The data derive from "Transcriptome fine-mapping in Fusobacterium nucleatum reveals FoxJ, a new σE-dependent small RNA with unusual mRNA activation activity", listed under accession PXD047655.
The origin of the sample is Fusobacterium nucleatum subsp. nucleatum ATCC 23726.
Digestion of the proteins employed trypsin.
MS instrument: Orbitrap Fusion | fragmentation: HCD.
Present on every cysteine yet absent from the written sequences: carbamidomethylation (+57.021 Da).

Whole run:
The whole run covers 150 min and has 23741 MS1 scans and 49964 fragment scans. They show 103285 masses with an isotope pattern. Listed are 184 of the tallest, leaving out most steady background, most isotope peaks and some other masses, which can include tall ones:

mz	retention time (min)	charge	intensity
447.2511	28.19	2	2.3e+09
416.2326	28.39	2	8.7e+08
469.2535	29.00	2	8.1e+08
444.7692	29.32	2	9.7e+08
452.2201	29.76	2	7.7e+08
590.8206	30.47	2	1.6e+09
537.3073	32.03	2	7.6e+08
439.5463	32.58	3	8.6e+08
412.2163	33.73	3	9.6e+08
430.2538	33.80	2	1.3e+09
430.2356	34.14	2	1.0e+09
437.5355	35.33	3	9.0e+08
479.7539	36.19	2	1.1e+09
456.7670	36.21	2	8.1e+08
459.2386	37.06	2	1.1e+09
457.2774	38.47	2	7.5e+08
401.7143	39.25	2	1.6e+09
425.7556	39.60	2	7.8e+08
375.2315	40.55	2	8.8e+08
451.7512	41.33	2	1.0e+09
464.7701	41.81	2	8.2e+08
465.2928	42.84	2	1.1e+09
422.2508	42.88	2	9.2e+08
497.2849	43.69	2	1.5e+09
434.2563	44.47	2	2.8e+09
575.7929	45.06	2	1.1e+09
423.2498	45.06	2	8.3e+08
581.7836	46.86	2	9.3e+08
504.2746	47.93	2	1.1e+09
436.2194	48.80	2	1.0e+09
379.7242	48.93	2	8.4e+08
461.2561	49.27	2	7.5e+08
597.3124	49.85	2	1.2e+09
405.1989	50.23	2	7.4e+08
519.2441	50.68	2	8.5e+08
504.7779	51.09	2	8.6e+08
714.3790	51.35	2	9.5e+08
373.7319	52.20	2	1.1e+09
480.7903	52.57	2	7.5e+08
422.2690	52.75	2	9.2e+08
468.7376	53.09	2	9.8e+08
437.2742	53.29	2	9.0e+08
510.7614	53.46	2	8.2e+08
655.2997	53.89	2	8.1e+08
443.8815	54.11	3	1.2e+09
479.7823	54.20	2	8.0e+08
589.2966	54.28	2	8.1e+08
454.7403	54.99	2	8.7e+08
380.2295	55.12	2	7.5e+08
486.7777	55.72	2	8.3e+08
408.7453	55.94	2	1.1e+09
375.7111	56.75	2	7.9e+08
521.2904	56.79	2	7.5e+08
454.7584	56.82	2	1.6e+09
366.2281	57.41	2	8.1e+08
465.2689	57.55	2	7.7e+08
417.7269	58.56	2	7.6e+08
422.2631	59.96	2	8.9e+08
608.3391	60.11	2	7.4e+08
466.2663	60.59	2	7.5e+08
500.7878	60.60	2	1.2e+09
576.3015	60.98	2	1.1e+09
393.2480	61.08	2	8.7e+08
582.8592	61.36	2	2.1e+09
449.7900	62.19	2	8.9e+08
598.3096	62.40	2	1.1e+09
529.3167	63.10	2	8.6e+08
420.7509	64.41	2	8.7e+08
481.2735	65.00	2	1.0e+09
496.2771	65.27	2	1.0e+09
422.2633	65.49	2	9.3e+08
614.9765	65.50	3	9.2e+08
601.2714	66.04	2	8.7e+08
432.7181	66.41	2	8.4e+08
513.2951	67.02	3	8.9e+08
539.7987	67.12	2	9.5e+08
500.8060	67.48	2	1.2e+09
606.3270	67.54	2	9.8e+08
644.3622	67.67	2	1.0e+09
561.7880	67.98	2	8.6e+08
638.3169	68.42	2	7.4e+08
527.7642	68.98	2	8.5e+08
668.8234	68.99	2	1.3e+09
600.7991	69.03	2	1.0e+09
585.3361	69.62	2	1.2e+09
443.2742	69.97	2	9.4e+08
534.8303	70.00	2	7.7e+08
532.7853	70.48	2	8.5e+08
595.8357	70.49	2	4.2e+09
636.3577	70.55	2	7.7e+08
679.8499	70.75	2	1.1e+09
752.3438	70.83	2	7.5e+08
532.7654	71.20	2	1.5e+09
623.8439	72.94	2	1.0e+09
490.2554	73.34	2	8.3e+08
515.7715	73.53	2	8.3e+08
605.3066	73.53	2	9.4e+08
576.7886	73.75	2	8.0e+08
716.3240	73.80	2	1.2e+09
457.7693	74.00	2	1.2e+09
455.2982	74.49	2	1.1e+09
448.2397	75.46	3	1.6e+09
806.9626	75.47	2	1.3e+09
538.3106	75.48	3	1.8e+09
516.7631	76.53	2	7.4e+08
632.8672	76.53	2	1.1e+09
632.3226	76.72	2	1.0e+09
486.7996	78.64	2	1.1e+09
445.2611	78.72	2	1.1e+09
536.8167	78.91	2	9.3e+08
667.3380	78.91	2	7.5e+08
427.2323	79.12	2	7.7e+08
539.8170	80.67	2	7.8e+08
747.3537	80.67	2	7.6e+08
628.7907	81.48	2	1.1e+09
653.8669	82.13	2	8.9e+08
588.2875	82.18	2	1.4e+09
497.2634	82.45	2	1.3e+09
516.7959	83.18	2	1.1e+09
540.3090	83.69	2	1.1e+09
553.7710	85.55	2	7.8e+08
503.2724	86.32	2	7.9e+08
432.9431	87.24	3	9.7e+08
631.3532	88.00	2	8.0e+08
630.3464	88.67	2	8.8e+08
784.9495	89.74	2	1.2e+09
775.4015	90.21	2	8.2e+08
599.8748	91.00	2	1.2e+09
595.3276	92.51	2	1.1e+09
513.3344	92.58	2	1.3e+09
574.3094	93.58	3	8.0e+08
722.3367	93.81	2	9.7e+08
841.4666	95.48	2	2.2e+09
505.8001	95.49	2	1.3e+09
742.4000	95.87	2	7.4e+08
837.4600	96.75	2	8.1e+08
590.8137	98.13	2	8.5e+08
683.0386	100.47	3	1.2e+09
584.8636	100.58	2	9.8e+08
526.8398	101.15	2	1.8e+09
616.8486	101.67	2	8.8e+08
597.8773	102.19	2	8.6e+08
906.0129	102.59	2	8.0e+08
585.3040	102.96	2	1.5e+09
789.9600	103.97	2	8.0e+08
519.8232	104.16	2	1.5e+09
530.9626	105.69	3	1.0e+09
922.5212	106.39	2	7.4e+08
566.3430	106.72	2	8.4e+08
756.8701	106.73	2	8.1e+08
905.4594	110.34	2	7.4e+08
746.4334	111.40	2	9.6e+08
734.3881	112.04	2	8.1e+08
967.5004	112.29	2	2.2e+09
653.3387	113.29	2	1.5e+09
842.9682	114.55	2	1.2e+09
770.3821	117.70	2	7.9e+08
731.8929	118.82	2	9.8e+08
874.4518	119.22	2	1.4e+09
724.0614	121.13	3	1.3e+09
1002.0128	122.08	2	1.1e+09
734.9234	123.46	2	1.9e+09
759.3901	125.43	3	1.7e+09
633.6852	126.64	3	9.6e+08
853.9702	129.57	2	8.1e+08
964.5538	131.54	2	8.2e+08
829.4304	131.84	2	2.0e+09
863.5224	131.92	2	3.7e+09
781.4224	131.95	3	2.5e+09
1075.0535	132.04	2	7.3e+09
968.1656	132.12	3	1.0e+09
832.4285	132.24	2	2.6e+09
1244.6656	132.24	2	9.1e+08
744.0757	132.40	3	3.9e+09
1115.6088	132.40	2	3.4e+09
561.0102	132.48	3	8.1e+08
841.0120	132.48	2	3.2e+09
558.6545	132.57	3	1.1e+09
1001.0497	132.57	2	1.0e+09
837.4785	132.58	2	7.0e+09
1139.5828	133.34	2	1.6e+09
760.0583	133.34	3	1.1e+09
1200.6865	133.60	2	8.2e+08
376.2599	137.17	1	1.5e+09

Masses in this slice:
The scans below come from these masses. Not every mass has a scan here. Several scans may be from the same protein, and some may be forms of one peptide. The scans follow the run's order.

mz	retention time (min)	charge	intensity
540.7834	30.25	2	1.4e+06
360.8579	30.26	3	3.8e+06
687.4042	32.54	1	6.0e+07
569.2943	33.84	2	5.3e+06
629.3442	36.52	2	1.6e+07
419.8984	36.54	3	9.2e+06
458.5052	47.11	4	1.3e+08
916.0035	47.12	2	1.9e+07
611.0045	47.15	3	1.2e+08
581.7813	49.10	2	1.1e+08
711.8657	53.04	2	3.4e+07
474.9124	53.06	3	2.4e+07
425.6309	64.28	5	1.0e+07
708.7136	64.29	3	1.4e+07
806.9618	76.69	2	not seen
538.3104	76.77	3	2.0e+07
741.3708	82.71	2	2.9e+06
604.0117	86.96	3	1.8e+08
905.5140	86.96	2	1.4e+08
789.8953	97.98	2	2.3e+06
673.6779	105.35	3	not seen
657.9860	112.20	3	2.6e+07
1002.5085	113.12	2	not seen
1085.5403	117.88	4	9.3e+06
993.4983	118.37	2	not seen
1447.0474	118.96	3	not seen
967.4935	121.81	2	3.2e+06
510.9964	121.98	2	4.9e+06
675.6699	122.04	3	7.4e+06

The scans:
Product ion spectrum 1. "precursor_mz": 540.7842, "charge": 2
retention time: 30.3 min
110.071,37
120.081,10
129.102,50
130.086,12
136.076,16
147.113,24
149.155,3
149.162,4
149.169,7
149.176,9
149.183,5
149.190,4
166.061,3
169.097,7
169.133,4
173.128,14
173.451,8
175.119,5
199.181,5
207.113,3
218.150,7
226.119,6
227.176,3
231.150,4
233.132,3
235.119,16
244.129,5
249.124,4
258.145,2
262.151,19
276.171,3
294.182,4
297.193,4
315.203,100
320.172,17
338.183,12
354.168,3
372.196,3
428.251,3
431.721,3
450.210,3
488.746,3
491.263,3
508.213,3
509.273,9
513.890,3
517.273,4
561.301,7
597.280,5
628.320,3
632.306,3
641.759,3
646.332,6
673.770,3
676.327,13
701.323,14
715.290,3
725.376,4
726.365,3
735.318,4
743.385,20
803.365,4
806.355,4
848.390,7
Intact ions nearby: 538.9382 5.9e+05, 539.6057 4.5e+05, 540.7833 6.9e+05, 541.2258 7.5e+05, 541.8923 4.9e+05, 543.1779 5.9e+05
Best hit: SIHPHTNFK
Conf.: firm
Source protein: Elongation factor Tu (tuf, Q8R603)
Fragment ions: immonium H = 110.071; immonium F = 120.081; y1-H2O = 129.102; y1-NH3 = 130.086; y1 = 147.113; a2 = 173.128; y2-H2O = 276.171; y2 = 294.182; b3-H2O = 320.172; b3 = 338.183; y6(2+) = 372.196; y7-H2O(2+) = 431.721; PHTN internal = 450.210; y4-H2O = 491.263; y4 = 509.273; PHTNF internal = 597.280; y5-H2O = 628.320; y5 = 646.332; y6-H2O = 725.376; y6-NH3 = 726.365; y6 = 743.385

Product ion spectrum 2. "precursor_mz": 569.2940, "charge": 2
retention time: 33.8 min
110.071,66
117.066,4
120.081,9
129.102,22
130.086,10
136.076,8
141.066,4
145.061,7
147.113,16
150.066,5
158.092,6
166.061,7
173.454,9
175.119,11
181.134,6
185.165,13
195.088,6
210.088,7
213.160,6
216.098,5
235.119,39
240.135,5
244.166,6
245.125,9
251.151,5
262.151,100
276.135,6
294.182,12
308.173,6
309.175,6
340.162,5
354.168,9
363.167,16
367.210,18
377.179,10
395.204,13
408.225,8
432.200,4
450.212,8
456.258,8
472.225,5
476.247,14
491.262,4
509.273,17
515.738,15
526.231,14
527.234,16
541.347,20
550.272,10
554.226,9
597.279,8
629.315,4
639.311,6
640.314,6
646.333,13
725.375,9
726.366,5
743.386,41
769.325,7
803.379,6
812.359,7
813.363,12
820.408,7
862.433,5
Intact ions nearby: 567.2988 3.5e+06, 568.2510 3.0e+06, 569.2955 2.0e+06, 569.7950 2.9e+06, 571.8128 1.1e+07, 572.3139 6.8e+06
Against scan 1, the neutral mass is about 57.02 Da heavier. The peaks in common include that scan's y1, y2, y4, y5 and y6. Moved by the same mass: that scan's b3 to 395.204 (b4 here).
Best hit: GSIHPHTNFK
Conf.: firm
Source protein: Elongation factor Tu (tuf, Q8R603)
Fragment ions: immonium H = 110.071; a2 = 117.066; immonium F = 120.081; y1-H2O = 129.102; y1-NH3 = 130.086; b2 = 145.061; y1 = 147.113; b3-H2O = 240.135; y2 = 294.182; TNF internal = 363.167; a4 = 367.210; b4 = 395.204; y3 = 408.225; PHTN internal = 450.212; y4-H2O = 491.262; y4 = 509.273; PHTNF internal = 597.279; b6 = 629.315; y5 = 646.333; y6-H2O = 725.375; y6 = 743.386; y7-H2O = 862.433

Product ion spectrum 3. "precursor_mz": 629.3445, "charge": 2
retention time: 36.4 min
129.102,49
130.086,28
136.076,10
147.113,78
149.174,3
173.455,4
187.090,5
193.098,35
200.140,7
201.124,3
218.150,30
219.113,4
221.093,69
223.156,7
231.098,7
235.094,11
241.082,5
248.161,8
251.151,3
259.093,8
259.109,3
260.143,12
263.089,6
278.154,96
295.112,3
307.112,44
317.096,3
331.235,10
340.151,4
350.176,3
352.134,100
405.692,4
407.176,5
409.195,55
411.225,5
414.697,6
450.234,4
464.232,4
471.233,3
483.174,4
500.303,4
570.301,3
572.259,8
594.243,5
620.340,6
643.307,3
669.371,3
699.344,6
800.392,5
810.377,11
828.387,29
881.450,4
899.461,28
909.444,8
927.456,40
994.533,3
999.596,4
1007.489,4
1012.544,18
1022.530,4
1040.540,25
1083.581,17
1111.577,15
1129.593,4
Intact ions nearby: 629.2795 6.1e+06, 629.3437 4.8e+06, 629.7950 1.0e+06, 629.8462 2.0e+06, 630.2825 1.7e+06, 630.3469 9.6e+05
Best hit: EEVERGQVLAK
Conf.: firm
Source protein: Elongation factor Tu (tuf, Q8R603)
Fragment ions: y1-H2O = 129.102; y1-NH3 = 130.086; y1 = 147.113; y2-H2O = 200.140; y2-NH3 = 201.124; y2 = 218.150; a2 = 231.098; b2-H2O = 241.082; b2 = 259.093; y3 = 331.235; b3-H2O = 340.151; b7-H2O(2+) = 405.692; b7(2+) = 414.697; b8(2+) = 464.232; ERGQ internal = 471.233; y9(2+) = 500.303; prec-H2O(2+) = 620.340; b5 = 643.307; a7 = 800.392; b7-H2O = 810.377; b7 = 828.387; a8 = 899.461; b8-H2O = 909.444; b8 = 927.456; y9 = 999.596; a9 = 1012.544; b9-H2O = 1022.530; b9 = 1040.540; a10 = 1083.581; b10 = 1111.577

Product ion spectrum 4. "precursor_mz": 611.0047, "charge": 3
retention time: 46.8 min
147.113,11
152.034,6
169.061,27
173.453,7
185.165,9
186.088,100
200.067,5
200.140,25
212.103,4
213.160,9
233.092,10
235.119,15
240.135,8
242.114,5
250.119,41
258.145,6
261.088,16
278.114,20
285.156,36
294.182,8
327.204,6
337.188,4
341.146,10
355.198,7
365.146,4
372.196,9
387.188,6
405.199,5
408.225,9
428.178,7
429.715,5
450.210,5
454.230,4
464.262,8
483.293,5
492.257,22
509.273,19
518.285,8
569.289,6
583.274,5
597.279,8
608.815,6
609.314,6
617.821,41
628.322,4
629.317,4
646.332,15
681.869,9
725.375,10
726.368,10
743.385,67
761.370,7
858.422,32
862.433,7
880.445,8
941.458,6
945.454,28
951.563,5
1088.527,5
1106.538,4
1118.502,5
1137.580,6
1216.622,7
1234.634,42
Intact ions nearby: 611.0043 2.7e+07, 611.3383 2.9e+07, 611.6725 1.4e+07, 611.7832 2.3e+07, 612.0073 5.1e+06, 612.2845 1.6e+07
Relative to scan 2, the neutral mass is about 693.42 Da heavier. Recurring here: that scan's y1, y2, y3, y4, y5 and y6.
Best hit: GQVLAKPGSIHPHTNFK
Conf.: firm
Source protein: Elongation factor Tu (tuf, Q8R603)
Fragment ions: y1 = 147.113; b2-NH3 = 169.061; VL-CO internal = 185.165; b2 = 186.088; AK internal = 200.140; VL internal = 213.160; HP internal = 235.119; GSI-H2O internal = 240.135; PGS internal = 242.114; GSI internal = 258.145; b3 = 285.156; y2 = 294.182; PGSI internal = 355.198; y6(2+) = 372.196; y3 = 408.225; PHTN internal = 450.210; PGSIH internal = 492.257; y4 = 509.273; y10(2+) = 569.289; PHTNF internal = 597.279; y11-H2O(2+) = 608.815; y11-NH3(2+) = 609.314; y11(2+) = 617.821; y5-H2O = 628.322; y5 = 646.332; y12(2+) = 681.869; y6-H2O = 725.375; y6 = 743.385; y7-H2O = 862.433; y7 = 880.445; b10 = 951.563; y10 = 1137.580; y11-H2O = 1216.622; y11 = 1234.634
Apparently also in the isolation window: NYSPNEIEEK (2+, m/z 611.78): b2 = 278.114; b3 = 365.146; y3 = 405.199; y4 = 518.285; y6 = 761.370; y7 = 858.422; y8 = 945.454

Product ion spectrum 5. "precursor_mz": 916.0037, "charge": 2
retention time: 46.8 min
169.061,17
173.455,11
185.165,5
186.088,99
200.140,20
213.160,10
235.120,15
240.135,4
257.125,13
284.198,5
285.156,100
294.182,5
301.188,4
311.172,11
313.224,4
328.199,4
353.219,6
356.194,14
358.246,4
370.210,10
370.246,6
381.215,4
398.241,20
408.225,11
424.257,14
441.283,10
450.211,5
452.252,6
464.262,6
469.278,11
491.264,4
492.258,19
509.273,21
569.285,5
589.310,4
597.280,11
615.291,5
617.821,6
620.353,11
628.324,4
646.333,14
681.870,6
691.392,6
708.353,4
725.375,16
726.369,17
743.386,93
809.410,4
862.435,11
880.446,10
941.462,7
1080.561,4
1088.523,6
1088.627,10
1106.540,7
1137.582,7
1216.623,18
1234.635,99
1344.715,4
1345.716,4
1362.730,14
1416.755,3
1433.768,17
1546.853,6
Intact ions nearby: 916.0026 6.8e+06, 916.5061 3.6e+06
The same neutral mass as scan 4, in a different charge state and at about the same time. Recurring here: that scan's y4, y5, y6, y7, y10, y11, y11(2+) and y12(2+).
Best hit: GQVLAKPGSIHPHTNFK
Conf.: firm
Source protein: Elongation factor Tu (tuf, Q8R603)
Fragment ions: b2-NH3 = 169.061; VL-CO internal = 185.165; b2 = 186.088; AK internal = 200.140; VL internal = 213.160; HP internal = 235.120; VLA internal = 284.198; b3 = 285.156; y2 = 294.182; LAK internal = 313.224; KPGS internal = 370.210; a4 = 370.246; b4-NH3 = 381.215; b4 = 398.241; y3 = 408.225; a5 = 441.283; PHTN internal = 450.211; b5-NH3 = 452.252; b5 = 469.278; y4-H2O = 491.264; PGSIH internal = 492.258; y4 = 509.273; PGSIHP internal = 589.310; PHTNF internal = 597.280; y11(2+) = 617.821; y5-H2O = 628.324; y5 = 646.333; y12(2+) = 681.870; y6-H2O = 725.375; y6 = 743.386; y7-H2O = 862.435; y7 = 880.446; y9 = 1080.561; b11 = 1088.627; y10 = 1137.582; y11-H2O = 1216.623; y11 = 1234.635; y12-H2O = 1344.715; y12-NH3 = 1345.716; y12 = 1362.730; y13 = 1433.768; y14 = 1546.853

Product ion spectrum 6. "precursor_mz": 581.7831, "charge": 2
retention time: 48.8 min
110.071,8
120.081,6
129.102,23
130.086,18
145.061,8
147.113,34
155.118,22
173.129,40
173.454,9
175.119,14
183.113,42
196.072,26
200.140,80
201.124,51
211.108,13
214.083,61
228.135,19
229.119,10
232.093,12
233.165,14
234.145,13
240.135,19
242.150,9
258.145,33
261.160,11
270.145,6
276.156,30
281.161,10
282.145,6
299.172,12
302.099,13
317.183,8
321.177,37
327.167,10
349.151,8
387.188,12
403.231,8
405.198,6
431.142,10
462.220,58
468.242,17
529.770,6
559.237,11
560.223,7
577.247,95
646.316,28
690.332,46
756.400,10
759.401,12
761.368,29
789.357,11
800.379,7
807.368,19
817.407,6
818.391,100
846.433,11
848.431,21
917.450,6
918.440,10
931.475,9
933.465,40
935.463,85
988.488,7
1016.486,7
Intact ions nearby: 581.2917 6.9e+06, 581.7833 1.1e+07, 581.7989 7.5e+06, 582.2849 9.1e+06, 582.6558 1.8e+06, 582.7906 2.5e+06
Best hit: GSSLGALN[Deamidated]GEEK
Conf.: firm
Source protein: Elongation factor Tu (tuf, Q8R603)
Fragment ions: y1-H2O = 129.102; y1-NH3 = 130.086; b2 = 145.061; y1 = 147.113; SL-CO internal = 173.129; SL-H2O internal = 183.113; SL internal = 201.124; b3-H2O = 214.083; LN[Deamidated] internal = 229.119; b3 = 232.093; LGA internal = 242.150; y2-H2O = 258.145; y2 = 276.156; N[Deamidated]GE internal = 302.099; b4-H2O = 327.167; y3-H2O = 387.188; y3 = 405.198; N[Deamidated]GEE internal = 431.142; y4 = 462.220; y5-H2O = 559.237; y5-NH3 = 560.223; y5 = 577.247; y6 = 690.332; y7 = 761.368; y8-H2O = 800.379; y8 = 818.391; y9 = 931.475

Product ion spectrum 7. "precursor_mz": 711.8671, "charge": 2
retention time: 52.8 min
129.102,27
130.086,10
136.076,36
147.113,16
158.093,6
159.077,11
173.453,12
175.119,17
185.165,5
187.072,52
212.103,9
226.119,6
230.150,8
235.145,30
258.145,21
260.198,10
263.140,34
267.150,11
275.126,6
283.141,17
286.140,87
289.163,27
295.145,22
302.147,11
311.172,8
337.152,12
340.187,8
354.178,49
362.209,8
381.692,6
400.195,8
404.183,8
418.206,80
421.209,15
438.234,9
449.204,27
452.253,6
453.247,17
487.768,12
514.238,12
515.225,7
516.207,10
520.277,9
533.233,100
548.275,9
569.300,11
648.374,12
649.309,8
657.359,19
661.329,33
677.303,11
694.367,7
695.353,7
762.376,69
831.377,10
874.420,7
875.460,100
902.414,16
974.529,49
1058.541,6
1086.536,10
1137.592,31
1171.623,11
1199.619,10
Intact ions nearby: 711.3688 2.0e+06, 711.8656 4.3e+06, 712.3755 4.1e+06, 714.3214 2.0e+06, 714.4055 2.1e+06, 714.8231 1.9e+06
Best hit: GEVYVLTKDEGGR
Conf.: firm
Source protein: Elongation factor Tu (tuf, Q8R603)
Fragment ions: immonium Y = 136.076; y1-NH3 = 158.093; a2 = 159.077; y1 = 175.119; b2 = 187.072; TK internal = 230.150; VY-CO internal = 235.145; a3 = 258.145; VY internal = 263.140; b3 = 286.140; y3 = 289.163; VYV internal = 362.209; y7(2+) = 381.692; y4-H2O = 400.195; y4 = 418.206; a4 = 421.209; y8(2+) = 438.234; b4 = 449.204; y9(2+) = 487.768; y5-H2O = 515.225; y5-NH3 = 516.207; a5 = 520.277; y5 = 533.233; b5 = 548.275; y10(2+) = 569.300; y6 = 661.329; y7 = 762.376; y8 = 875.460; y9 = 974.529; y10 = 1137.592

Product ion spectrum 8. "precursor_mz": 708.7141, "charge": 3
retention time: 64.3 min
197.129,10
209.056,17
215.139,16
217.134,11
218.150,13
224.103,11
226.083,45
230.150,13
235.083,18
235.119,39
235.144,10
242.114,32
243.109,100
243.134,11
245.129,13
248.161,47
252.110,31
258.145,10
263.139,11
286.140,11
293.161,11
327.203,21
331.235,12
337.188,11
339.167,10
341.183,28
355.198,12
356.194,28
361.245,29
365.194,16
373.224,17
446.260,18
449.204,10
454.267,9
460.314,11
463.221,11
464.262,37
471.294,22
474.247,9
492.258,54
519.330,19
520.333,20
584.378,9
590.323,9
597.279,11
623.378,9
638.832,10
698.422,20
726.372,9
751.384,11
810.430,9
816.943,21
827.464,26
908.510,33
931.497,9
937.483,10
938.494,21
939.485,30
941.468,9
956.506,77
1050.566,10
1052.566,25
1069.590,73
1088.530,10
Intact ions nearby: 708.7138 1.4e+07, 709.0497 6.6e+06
Best hit: PGSIHPHTNFKGEVYVLTK
Conf.: firm
Source protein: Elongation factor Tu (tuf, Q8R603)
Fragment ions: b3-H2O = 224.103; y2-H2O = 230.150; b3 = 242.114; y2 = 248.161; GSI internal = 258.145; GEV internal = 286.140; a4 = 327.203; b4-H2O = 337.188; b4 = 355.198; y3 = 361.245; GEVY internal = 449.204; y4 = 460.314; a5 = 464.262; b5-H2O = 474.247; b5 = 492.258; PHTNF internal = 597.279; y5 = 623.378; b7 = 726.372; b14(2+) = 751.384; y14(2+) = 816.943; y8 = 908.510; b9 = 941.468; b10 = 1088.530

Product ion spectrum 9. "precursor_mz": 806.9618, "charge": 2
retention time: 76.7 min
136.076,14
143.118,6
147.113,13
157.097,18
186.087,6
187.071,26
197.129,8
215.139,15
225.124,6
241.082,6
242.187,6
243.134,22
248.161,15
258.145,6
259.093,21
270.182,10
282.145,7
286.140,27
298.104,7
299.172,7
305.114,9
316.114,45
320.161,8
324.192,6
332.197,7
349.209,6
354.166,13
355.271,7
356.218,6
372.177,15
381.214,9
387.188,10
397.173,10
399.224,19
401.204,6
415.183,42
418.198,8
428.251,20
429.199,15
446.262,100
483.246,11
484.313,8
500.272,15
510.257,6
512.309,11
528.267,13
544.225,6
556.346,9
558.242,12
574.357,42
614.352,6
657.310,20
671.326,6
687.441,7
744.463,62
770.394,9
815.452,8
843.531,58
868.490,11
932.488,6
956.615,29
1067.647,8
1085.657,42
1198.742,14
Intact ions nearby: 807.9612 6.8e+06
Best hit: VGEEIEIVGIKPTTK
Conf.: firm
Source protein: Elongation factor Tu (tuf, Q8R603)
Fragment ions: y1 = 147.113; b2 = 157.097; GE internal = 187.071; EI-CO internal = 215.139; EI-H2O internal = 225.124; EE-H2O internal = 241.082; IK internal = 242.187; EI internal = 243.134; y2 = 248.161; a3 = 258.145; EE internal = 259.093; IVG internal = 270.182; b3 = 286.140; GEE-H2O internal = 298.104; GEE internal = 316.114; y3 = 349.209; EEI-H2O internal = 354.166; IEI internal = 356.218; EEI internal = 372.177; a4 = 387.188; b4-H2O = 397.173; EIVG internal = 399.224; b4 = 415.183; y4-H2O = 428.251; GEEI internal = 429.199; y4 = 446.262; a5 = 500.272; b5-H2O = 510.257; b5 = 528.267; y5-H2O = 556.346; y5 = 574.357; b6 = 657.310; y6 = 687.441; y7 = 744.463; b7 = 770.394; y8 = 843.531; y9 = 956.615; y10-H2O = 1067.647; y10 = 1085.657; y11 = 1198.742

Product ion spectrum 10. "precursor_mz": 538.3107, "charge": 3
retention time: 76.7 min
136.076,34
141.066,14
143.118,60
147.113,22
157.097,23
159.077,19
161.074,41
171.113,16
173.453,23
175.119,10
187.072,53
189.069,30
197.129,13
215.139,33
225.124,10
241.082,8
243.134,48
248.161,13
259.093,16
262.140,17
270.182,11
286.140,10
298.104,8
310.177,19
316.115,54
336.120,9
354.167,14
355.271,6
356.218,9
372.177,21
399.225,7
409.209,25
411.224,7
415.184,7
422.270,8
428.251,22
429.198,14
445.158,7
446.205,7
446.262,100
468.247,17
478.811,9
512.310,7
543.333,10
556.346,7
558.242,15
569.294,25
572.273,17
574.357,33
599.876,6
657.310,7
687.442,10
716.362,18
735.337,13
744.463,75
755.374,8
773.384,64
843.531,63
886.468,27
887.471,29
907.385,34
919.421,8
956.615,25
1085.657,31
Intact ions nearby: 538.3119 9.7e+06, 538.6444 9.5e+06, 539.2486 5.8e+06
The same neutral mass as scan 9, at another charge and at about the same time. Shared peaks include scan 9's y2, y4, y5, y6, y7, y8, y9 and y10.
Best hit: VGEEIEIVGIKPTTK
Conf.: firm
Source protein: Elongation factor Tu (tuf, Q8R603)
Fragment ions: y1 = 147.113; b2 = 157.097; y2 = 248.161; IVG internal = 270.182; b3 = 286.140; GEE-H2O internal = 298.104; GEE internal = 316.115; EEI-H2O internal = 354.167; IEI internal = 356.218; EEI internal = 372.177; EIVG internal = 399.225; b4 = 415.184; y8(2+) = 422.270; y4-H2O = 428.251; GEEI internal = 429.198; y4 = 446.262; y9(2+) = 478.811; y10(2+) = 543.333; y5-H2O = 556.346; y5 = 574.357; y11(2+) = 599.876; b6 = 657.310; y6 = 687.442; y7 = 744.463; y8 = 843.531; y9 = 956.615; y10 = 1085.657
Apparently also in the isolation window: GMLGFTGTYK (2+, m/z 537.77): b2 = 189.069; y2 = 310.177; y3 = 411.224; y4 = 468.247; y5 = 569.294; y6 = 716.362; y7 = 773.384; y8 = 886.468

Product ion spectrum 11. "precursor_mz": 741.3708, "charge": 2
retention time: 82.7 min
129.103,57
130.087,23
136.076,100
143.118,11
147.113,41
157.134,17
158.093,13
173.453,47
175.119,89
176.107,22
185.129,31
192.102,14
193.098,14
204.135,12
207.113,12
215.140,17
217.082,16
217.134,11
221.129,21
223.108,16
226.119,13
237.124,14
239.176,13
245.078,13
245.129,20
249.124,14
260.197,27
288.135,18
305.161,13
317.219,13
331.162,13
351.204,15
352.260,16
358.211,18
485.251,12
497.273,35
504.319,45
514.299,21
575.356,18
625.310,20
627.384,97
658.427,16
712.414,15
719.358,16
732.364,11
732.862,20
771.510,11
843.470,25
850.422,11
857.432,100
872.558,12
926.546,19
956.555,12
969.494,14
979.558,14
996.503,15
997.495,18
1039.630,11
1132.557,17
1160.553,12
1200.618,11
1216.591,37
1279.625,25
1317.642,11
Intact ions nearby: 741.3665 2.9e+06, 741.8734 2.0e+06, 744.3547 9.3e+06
Best hit: FTGYRPQFYFR
Conf.: firm
Source protein: Elongation factor Tu (tuf, Q8R603)
Fragment ions: immonium Y = 136.076; y1-NH3 = 158.093; y1 = 175.119; a2 = 221.129; b2 = 249.124; b3-H2O = 288.135; y2-NH3 = 305.161; y3 = 485.251; b5 = 625.310; prec-H2O(2+) = 732.364; prec-NH3(2+) = 732.862; b7 = 850.422; y6 = 857.432; a8 = 969.494; y7-NH3 = 996.503; b8 = 997.495; a9 = 1132.557; b9 = 1160.553; y9-NH3 = 1216.591; y10-NH3 = 1317.642

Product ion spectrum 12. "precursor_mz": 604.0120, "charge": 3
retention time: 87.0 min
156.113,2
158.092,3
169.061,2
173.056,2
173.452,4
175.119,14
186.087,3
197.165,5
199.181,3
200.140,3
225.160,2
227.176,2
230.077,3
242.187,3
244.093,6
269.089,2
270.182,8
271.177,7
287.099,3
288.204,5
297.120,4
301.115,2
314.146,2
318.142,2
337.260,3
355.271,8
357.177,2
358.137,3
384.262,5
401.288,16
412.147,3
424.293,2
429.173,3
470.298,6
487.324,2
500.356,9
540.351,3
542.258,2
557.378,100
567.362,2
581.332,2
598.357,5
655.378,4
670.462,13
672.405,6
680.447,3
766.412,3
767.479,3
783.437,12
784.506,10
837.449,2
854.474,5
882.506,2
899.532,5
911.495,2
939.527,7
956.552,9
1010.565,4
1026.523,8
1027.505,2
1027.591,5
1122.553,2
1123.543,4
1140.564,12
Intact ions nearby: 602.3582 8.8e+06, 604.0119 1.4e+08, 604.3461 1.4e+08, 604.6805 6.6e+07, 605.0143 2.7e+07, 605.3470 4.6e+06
Best hit: KLLDQGQAGDNIGVLLR
Conf.: firm
Source protein: Elongation factor Tu (tuf, Q8R603)
Fragment ions: y1-NH3 = 158.092; GD internal = 173.056; y1 = 175.119; QG internal = 186.087; LL-CO internal = 199.181; b2-NH3 = 225.160; LL internal = 227.176; DN internal = 230.077; b2 = 242.187; DQ internal = 244.093; IGV internal = 270.182; y2-NH3 = 271.177; GDN internal = 287.099; y2 = 288.204; DQG internal = 301.115; QGQ internal = 314.146; b3-H2O = 337.260; b3 = 355.271; LDQ internal = 357.177; AGDN internal = 358.137; y3-NH3 = 384.262; y3 = 401.288; DQGQ internal = 429.173; b4 = 470.298; y4 = 500.356; y5-NH3 = 540.351; y5 = 557.378; b5-NH3 = 581.332; b5 = 598.357; b6 = 655.378; y6 = 670.462; b7-NH3 = 766.412; y7-NH3 = 767.479; b7 = 783.437; y7 = 784.506; b8-NH3 = 837.449; b8 = 854.474; y8-NH3 = 882.506; y8 = 899.532; b9 = 911.495; y9-NH3 = 939.527; y9 = 956.552; y10-NH3 = 1010.565; b10 = 1026.523; y10 = 1027.591; b11-H2O = 1122.553; b11-NH3 = 1123.543; b11 = 1140.564

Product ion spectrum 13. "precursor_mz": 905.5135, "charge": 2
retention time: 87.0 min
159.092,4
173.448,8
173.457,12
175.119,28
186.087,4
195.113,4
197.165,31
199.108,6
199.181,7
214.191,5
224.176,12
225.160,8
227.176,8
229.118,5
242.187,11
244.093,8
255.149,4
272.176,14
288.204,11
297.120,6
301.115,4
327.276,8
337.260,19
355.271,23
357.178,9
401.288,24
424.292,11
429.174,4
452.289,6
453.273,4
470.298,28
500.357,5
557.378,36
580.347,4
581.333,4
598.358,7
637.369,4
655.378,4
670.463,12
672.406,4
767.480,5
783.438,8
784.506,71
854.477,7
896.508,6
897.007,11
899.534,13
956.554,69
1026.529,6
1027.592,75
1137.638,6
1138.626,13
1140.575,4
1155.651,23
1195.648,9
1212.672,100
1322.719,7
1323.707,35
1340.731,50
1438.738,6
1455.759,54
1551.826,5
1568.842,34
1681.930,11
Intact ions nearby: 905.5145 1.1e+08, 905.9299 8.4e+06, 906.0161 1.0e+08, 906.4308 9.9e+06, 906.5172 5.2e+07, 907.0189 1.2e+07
Same neutral mass as scan 12, at another charge and at about the same time. Recurring here: that scan's y3, y4, y5, y6, y7, y8, y9 and y10.
Best hit: KLLDQGQAGDNIGVLLR
Conf.: firm
Source protein: Elongation factor Tu (tuf, Q8R603)
Fragment ions: y1 = 175.119; QG internal = 186.087; LL-CO internal = 199.181; a2 = 214.191; b2-H2O = 224.176; b2-NH3 = 225.160; LL internal = 227.176; LD internal = 229.118; b2 = 242.187; DQ internal = 244.093; y2 = 288.204; DQG internal = 301.115; a3 = 327.276; b3-H2O = 337.260; b3 = 355.271; LDQ internal = 357.178; y3 = 401.288; DQGQ internal = 429.174; b4-H2O = 452.289; b4-NH3 = 453.273; b4 = 470.298; y4 = 500.357; y5 = 557.378; b5-H2O = 580.347; b5-NH3 = 581.333; b5 = 598.358; b6-H2O = 637.369; b6 = 655.378; y6 = 670.463; y7-NH3 = 767.480; b7 = 783.438; y7 = 784.506; b8 = 854.477; prec-H2O(2+) = 896.508; prec-NH3(2+) = 897.007; y8 = 899.534; y9 = 956.554; b10 = 1026.529; y10 = 1027.592; y11-H2O = 1137.638; y11-NH3 = 1138.626; b11 = 1140.575; y11 = 1155.651; y12-NH3 = 1195.648; y12 = 1212.672; y13-H2O = 1322.719; y13-NH3 = 1323.707; y13 = 1340.731; y14-NH3 = 1438.738; y14 = 1455.759; y15-NH3 = 1551.826; y15 = 1568.842; y16 = 1681.930

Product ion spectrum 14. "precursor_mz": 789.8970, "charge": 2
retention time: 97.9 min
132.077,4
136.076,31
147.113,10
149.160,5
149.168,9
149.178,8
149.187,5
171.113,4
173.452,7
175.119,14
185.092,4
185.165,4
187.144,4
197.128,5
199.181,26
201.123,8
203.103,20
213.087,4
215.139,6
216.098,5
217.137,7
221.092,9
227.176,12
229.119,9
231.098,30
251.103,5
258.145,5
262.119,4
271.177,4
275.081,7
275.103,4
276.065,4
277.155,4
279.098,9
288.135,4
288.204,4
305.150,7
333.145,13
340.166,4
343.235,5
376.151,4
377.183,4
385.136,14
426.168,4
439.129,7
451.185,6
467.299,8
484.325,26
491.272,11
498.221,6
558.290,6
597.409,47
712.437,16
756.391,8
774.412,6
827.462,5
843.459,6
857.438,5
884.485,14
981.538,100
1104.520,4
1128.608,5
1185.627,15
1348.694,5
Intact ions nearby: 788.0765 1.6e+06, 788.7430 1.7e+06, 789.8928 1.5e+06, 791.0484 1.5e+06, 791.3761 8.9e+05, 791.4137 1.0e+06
Best hit: TEYGFPGDDIPVIR
Conf.: firm
Source protein: Elongation factor Tu (tuf, Q8R603)
Fragment ions: immonium Y = 136.076; y1 = 175.119; PV internal = 197.128; DI-CO internal = 201.123; a2 = 203.103; b2-H2O = 213.087; YG internal = 221.092; DI internal = 229.119; b2 = 231.098; y2-NH3 = 271.177; y2 = 288.204; b3-H2O = 376.151; PGDD internal = 385.136; b4 = 451.185; y4-NH3 = 467.299; y4 = 484.325; y9(2+) = 491.272; PGDDI internal = 498.221; y5 = 597.409; y6 = 712.437; y7 = 827.462; y8 = 884.485; y9 = 981.538; y10 = 1128.608; y11 = 1185.627; y12 = 1348.694

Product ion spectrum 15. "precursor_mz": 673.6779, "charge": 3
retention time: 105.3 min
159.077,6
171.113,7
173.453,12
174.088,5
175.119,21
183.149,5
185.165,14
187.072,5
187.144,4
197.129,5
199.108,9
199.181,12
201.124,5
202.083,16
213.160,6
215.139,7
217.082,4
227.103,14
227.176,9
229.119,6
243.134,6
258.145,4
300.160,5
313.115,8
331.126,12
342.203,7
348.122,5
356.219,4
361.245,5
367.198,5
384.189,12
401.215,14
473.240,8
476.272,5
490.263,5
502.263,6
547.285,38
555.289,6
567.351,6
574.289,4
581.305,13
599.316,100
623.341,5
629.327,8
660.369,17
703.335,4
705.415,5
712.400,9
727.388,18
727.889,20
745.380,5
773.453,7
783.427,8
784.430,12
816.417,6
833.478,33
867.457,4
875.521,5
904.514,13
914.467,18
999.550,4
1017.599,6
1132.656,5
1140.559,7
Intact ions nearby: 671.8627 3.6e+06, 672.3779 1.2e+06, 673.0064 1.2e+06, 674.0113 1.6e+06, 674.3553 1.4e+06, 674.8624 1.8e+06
Best hit: ILELM[Oxidation]EAVDNYIPTPER
Conf.: firm
Source protein: Elongation factor Tu (tuf, Q8R603)
Fragment ions: y1 = 175.119; a2 = 199.181; b2 = 227.176; y5(2+) = 300.160; M[Oxidation]EA internal = 348.122; b3 = 356.219; y3-NH3 = 384.189; y3 = 401.215; y4 = 502.263; y5-H2O = 581.305; y5 = 599.316; y6 = 712.400; b6 = 745.380; b7 = 816.417
Apparently also in the isolation window: NSELAPLFDTLK (2+, m/z 674.36): b2 = 202.083; b3 = 331.126; y3 = 361.245; y4 = 476.272; y5 = 623.341; y7 = 833.478; y8 = 904.514; y9 = 1017.599

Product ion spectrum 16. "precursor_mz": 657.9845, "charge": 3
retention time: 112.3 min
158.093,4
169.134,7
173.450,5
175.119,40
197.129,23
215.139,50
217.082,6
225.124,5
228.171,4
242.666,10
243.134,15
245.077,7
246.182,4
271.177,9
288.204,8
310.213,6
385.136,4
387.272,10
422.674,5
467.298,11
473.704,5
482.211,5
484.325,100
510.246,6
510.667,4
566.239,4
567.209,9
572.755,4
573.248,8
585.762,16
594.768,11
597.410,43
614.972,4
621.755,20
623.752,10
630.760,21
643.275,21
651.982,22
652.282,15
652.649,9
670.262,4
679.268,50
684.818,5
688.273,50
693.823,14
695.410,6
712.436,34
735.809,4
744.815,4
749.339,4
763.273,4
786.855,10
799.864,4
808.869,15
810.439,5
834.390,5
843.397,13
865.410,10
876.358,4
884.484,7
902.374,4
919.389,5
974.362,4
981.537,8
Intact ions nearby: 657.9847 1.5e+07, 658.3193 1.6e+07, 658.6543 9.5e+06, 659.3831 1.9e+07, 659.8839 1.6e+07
Against scan 14, this peptide measures about 393.15 Da heavier. Shared peaks include that scan's y1, y2, y4, y5, y6, y8 and y9.
Best hit: ELLTEYGFPGDDIPVIR with a calcium ion in place of two protons (+37.947 Da) (unlocalised)
Conf.: good
Source protein: Elongation factor Tu (tuf, Q8R603)
Fragment ions: y1-NH3 = 158.093; PV-CO internal = 169.134; y1 = 175.119; PV internal = 197.129; a2 = 215.139; b2-H2O = 225.124; y4(2+) = 242.666; b2 = 243.134; y2-NH3 = 271.177; y2 = 288.204; IPV internal = 310.213; PGDD internal = 385.136; y3 = 387.272; y4-NH3 = 467.298; y4 = 484.325; y5 = 597.410; y16(3+) = 614.972; prec-H2O(3+) = 651.982; y6-NH3 = 695.410; y6 = 712.436; y13-H2O(2+) = 749.339; y14-H2O(2+) = 799.864; y14(2+) = 808.869; y7-NH3 = 810.439; y15(2+) = 865.410; y8 = 884.484; y9 = 981.537

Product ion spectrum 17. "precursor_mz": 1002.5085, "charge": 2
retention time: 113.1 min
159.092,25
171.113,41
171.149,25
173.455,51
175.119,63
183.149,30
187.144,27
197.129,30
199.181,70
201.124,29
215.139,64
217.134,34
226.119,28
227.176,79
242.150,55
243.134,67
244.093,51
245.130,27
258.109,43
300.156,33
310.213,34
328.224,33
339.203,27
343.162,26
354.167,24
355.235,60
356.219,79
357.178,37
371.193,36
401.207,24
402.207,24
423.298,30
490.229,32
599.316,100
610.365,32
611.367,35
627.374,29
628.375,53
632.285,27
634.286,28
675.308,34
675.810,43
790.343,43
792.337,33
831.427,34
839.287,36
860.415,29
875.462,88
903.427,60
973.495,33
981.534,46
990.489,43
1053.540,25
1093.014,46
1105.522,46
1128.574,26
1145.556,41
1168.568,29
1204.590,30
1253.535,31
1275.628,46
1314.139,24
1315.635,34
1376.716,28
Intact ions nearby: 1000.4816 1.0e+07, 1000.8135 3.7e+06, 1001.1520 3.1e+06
Compared with scan 15, the neutral mass is about 15.01 Da lighter. Shared peaks include that scan's b2, b3, y1 and y5.
Best hit: ILELMEAVDN[Deamidated]YIPTPER
Conf.: firm
Source protein: Elongation factor Tu (tuf, Q8R603)
Fragment ions: y1 = 175.119; a2 = 199.181; b2 = 227.176; EAV internal = 300.156; a3 = 328.224; b3 = 356.219; y5 = 599.316; y7 = 875.462; y8 = 990.489; y9 = 1105.522; y10 = 1204.590; y11 = 1275.628

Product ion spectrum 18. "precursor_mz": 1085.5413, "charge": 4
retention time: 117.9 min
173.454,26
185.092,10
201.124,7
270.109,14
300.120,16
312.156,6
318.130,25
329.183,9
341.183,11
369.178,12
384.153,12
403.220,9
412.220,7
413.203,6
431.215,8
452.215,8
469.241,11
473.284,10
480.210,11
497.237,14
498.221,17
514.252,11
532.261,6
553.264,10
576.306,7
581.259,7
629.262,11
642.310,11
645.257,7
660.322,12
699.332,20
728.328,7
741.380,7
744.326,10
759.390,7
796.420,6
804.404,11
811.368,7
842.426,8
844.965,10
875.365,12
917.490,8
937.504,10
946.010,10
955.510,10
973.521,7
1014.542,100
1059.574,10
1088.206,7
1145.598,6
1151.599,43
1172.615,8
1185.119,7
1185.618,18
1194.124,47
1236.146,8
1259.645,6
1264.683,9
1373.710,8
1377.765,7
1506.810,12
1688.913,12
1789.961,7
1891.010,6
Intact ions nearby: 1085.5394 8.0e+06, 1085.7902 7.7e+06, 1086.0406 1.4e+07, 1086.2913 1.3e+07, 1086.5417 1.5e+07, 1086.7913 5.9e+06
Best hit: unknown

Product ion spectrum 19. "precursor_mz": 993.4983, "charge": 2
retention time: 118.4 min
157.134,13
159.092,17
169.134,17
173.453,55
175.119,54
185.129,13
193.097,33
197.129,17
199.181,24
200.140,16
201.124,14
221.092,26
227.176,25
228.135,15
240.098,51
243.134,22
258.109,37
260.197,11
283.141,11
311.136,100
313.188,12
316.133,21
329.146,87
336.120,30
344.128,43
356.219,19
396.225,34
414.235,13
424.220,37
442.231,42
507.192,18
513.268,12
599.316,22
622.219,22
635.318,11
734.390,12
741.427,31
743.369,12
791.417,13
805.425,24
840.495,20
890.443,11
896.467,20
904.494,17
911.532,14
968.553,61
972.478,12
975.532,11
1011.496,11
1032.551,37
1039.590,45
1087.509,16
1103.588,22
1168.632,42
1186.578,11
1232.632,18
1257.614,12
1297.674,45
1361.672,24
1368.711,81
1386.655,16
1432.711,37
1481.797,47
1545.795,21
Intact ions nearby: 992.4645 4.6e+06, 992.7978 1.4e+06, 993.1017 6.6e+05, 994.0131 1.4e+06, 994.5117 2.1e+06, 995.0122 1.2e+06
Best hit: ILELMEAVDN[Ammonia-loss]YIPTPER
Conf.: tentative
Source protein: Elongation factor Tu (tuf, Q8R603), if the peptide is right
Fragment ions: y1 = 175.119; a2 = 199.181; b2 = 227.176; b3 = 356.219; y5 = 599.316; y8 = 972.478; y9 = 1087.509; y10 = 1186.578; y11 = 1257.614; y12 = 1386.655

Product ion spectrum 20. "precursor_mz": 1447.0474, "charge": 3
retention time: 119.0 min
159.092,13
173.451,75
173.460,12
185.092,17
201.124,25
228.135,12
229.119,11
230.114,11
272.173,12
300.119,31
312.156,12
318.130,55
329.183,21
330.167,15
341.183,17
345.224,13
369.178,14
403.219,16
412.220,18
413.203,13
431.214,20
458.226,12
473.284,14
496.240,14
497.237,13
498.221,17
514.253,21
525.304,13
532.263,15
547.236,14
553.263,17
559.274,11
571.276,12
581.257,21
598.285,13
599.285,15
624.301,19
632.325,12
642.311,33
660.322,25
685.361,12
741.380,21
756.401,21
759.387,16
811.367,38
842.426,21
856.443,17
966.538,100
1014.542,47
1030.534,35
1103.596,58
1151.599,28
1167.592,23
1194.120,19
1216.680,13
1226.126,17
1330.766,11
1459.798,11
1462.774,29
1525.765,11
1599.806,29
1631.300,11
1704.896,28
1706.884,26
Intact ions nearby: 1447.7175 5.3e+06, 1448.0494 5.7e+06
Best hit: no peptide assigned

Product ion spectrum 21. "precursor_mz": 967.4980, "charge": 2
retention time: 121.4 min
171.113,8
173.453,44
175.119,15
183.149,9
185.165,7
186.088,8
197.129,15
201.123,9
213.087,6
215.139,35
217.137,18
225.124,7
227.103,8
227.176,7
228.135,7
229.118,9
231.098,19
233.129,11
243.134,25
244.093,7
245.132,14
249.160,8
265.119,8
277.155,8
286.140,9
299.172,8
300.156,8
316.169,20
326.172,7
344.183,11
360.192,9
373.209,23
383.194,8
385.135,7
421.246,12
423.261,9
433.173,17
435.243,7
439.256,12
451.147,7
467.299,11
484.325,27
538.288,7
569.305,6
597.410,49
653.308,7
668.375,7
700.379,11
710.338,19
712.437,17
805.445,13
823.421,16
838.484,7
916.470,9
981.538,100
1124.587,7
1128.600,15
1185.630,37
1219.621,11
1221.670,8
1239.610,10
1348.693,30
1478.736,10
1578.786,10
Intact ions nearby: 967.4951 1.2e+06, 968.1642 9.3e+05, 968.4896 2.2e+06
Compared with scan 16, the neutral mass is about 37.95 Da lighter. The peaks in common include that scan's b2, y1, y4, y5, y6 and y9.
Best hit: ELLTEYGFPGDDIPVIR
Conf.: firm
Source protein: Elongation factor Tu (tuf, Q8R603)
Fragment ions: y1 = 175.119; PV internal = 197.129; DI-CO internal = 201.123; TE-H2O internal = 213.087; a2 = 215.139; b2-H2O = 225.124; LL internal = 227.176; DI internal = 229.118; TE internal = 231.098; b2 = 243.134; DIP internal = 326.172; LTE internal = 344.183; PGDD internal = 385.135; b4-H2O = 439.256; y4-NH3 = 467.299; y4 = 484.325; y5 = 597.410; y6 = 712.437; y9 = 981.538; y10 = 1128.600; y11 = 1185.630; y12 = 1348.693; y14 = 1578.786

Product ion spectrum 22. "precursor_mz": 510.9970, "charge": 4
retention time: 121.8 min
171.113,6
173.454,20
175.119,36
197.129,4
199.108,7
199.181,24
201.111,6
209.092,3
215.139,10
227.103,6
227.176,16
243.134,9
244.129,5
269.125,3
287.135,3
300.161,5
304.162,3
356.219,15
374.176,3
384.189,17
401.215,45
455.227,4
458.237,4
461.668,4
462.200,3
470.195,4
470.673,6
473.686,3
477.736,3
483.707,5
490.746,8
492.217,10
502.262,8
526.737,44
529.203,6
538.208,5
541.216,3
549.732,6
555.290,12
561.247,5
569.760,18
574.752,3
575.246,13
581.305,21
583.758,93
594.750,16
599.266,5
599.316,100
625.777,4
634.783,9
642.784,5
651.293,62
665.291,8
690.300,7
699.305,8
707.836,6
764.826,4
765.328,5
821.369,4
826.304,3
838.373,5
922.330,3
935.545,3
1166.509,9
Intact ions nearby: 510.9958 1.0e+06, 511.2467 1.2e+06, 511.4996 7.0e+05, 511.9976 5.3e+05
Relative to scan 15, the neutral mass is about 21.95 Da heavier. Shared peaks include scan 15's b2, b3, y1, y3, y4, y5 and y5(2+). Moved by the same mass: that scan's b7 to 838.373.
Best hit: ILELMEAVDNYIPTPER + a calcium ion in place of two protons (+37.947 Da) (site open)
Conf.: good
Source protein: Elongation factor Tu (tuf, Q8R603)
Fragment ions: y1 = 175.119; a2 = 199.181; y3(2+) = 201.111; b2 = 227.176; y2-NH3 = 287.135; y5(2+) = 300.161; y2 = 304.162; b3 = 356.219; ELM internal = 374.176; y3-NH3 = 384.189; y3 = 401.215; y4 = 502.262; y5-H2O = 581.305; y5 = 599.316; b7 = 838.373; b10 = 1166.509

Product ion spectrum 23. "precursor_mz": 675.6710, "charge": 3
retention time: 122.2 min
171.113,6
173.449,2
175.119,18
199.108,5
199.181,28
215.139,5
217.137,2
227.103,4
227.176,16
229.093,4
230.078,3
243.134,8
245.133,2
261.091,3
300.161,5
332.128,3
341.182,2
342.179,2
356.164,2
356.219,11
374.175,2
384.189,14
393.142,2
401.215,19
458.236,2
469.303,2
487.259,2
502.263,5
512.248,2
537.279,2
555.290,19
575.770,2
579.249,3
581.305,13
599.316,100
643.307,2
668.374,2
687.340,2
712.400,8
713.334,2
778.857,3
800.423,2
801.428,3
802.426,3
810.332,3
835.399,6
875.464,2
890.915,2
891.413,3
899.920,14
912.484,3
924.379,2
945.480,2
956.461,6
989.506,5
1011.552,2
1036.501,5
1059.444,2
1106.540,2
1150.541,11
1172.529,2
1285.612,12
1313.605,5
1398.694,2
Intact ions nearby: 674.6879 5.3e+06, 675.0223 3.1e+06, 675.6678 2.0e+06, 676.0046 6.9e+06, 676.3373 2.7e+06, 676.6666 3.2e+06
Relative to scan 15, the neutral mass is about 5.98 Da heavier. Shared peaks include that scan's b2, b3, y1, y3, y4, y5, y5(2+) and y6.
Best hit: ILELMEAVDNYIPTPER with a sodium ion in place of a proton (+21.982 Da) (unlocalised)
Conf.: good
Source protein: Elongation factor Tu (tuf, Q8R603)
Fragment ions: AV internal = 171.113; y1 = 175.119; PT internal = 199.108; a2 = 199.181; LE-CO internal = 215.139; LM-CO internal = 217.137; PE internal = 227.103; b2 = 227.176; LE internal = 243.134; LM internal = 245.133; ME internal = 261.091; y5(2+) = 300.161; MEA internal = 332.128; ELM-H2O internal = 356.164; b3 = 356.219; ELM internal = 374.175; y3-NH3 = 384.189; y3 = 401.215; b4 = 469.303; LELM internal = 487.259; y4 = 502.263; y5-H2O = 581.305; y5 = 599.316; y6 = 712.400; y12(2+) = 713.334; y13(2+) = 778.857; b7 = 800.423; y14(2+) = 835.399; y7 = 875.464; y15-H2O(2+) = 890.915; y15-NH3(2+) = 891.413; y15(2+) = 899.920; y16(2+) = 956.461; y8 = 989.506; b9 = 1036.501; b10 = 1150.541; a11 = 1285.612; b11 = 1313.605

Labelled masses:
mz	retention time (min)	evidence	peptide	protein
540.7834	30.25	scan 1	SIHPHTNFK	tuf
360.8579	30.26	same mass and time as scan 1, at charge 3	SIHPHTNFK	tuf
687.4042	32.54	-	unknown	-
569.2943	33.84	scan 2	GSIHPHTNFK	tuf
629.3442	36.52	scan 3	EEVERGQVLAK	tuf
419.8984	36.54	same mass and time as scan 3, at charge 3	EEVERGQVLAK	tuf
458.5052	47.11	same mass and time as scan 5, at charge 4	GQVLAKPGSIHPHTNFK	tuf
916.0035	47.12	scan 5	GQVLAKPGSIHPHTNFK	tuf
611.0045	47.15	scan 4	GQVLAKPGSIHPHTNFK	tuf
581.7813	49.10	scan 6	GSSLGALN[Deamidated]GEEK	tuf
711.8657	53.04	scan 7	GEVYVLTKDEGGR	tuf
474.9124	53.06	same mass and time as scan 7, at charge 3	GEVYVLTKDEGGR	tuf
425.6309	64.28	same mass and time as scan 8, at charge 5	PGSIHPHTNFKGEVYVLTK	tuf
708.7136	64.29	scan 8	PGSIHPHTNFKGEVYVLTK	tuf
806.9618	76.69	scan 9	VGEEIEIVGIKPTTK	tuf
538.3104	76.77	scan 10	VGEEIEIVGIKPTTK	tuf
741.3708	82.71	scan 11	FTGYRPQFYFR	tuf
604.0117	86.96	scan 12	KLLDQGQAGDNIGVLLR	tuf
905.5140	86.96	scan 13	KLLDQGQAGDNIGVLLR	tuf
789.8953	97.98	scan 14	TEYGFPGDDIPVIR	tuf
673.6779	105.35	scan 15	ILELM[Oxidation]EAVDNYIPTPER	tuf
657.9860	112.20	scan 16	ELLTEYGFPGDDIPVIR plus a calcium ion in place of two protons (+37.947 Da), site not determined	tuf
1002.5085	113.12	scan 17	ILELMEAVDN[Deamidated]YIPTPER	tuf
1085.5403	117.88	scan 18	unknown	-
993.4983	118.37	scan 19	ILELMEAVDN[Ammonia-loss]YIPTPER (only a guess)	tuf, if the peptide is right
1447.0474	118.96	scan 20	unknown	-
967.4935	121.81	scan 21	ELLTEYGFPGDDIPVIR	tuf
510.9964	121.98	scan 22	ILELMEAVDNYIPTPER and a calcium ion in place of two protons (+37.947 Da), position not fixed by the fragments	tuf
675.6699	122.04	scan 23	ILELMEAVDNYIPTPER with a sodium ion in place of a proton (+21.982 Da); the site is not settled	tuf

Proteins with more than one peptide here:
- Scans 1, 2, 3, 4, 5, 6, 7, 8, 9, 10, 11, 12, 13, 14, 15, 16, 17, 21, 22 and 23: 13 peptides of Elongation factor Tu (tuf, Q8R603). These scans cover residues 156-184, 189-205, 239-253, 264-280, 285-319 and 324-334 of its 394 residues. Scan 19 may belong here too.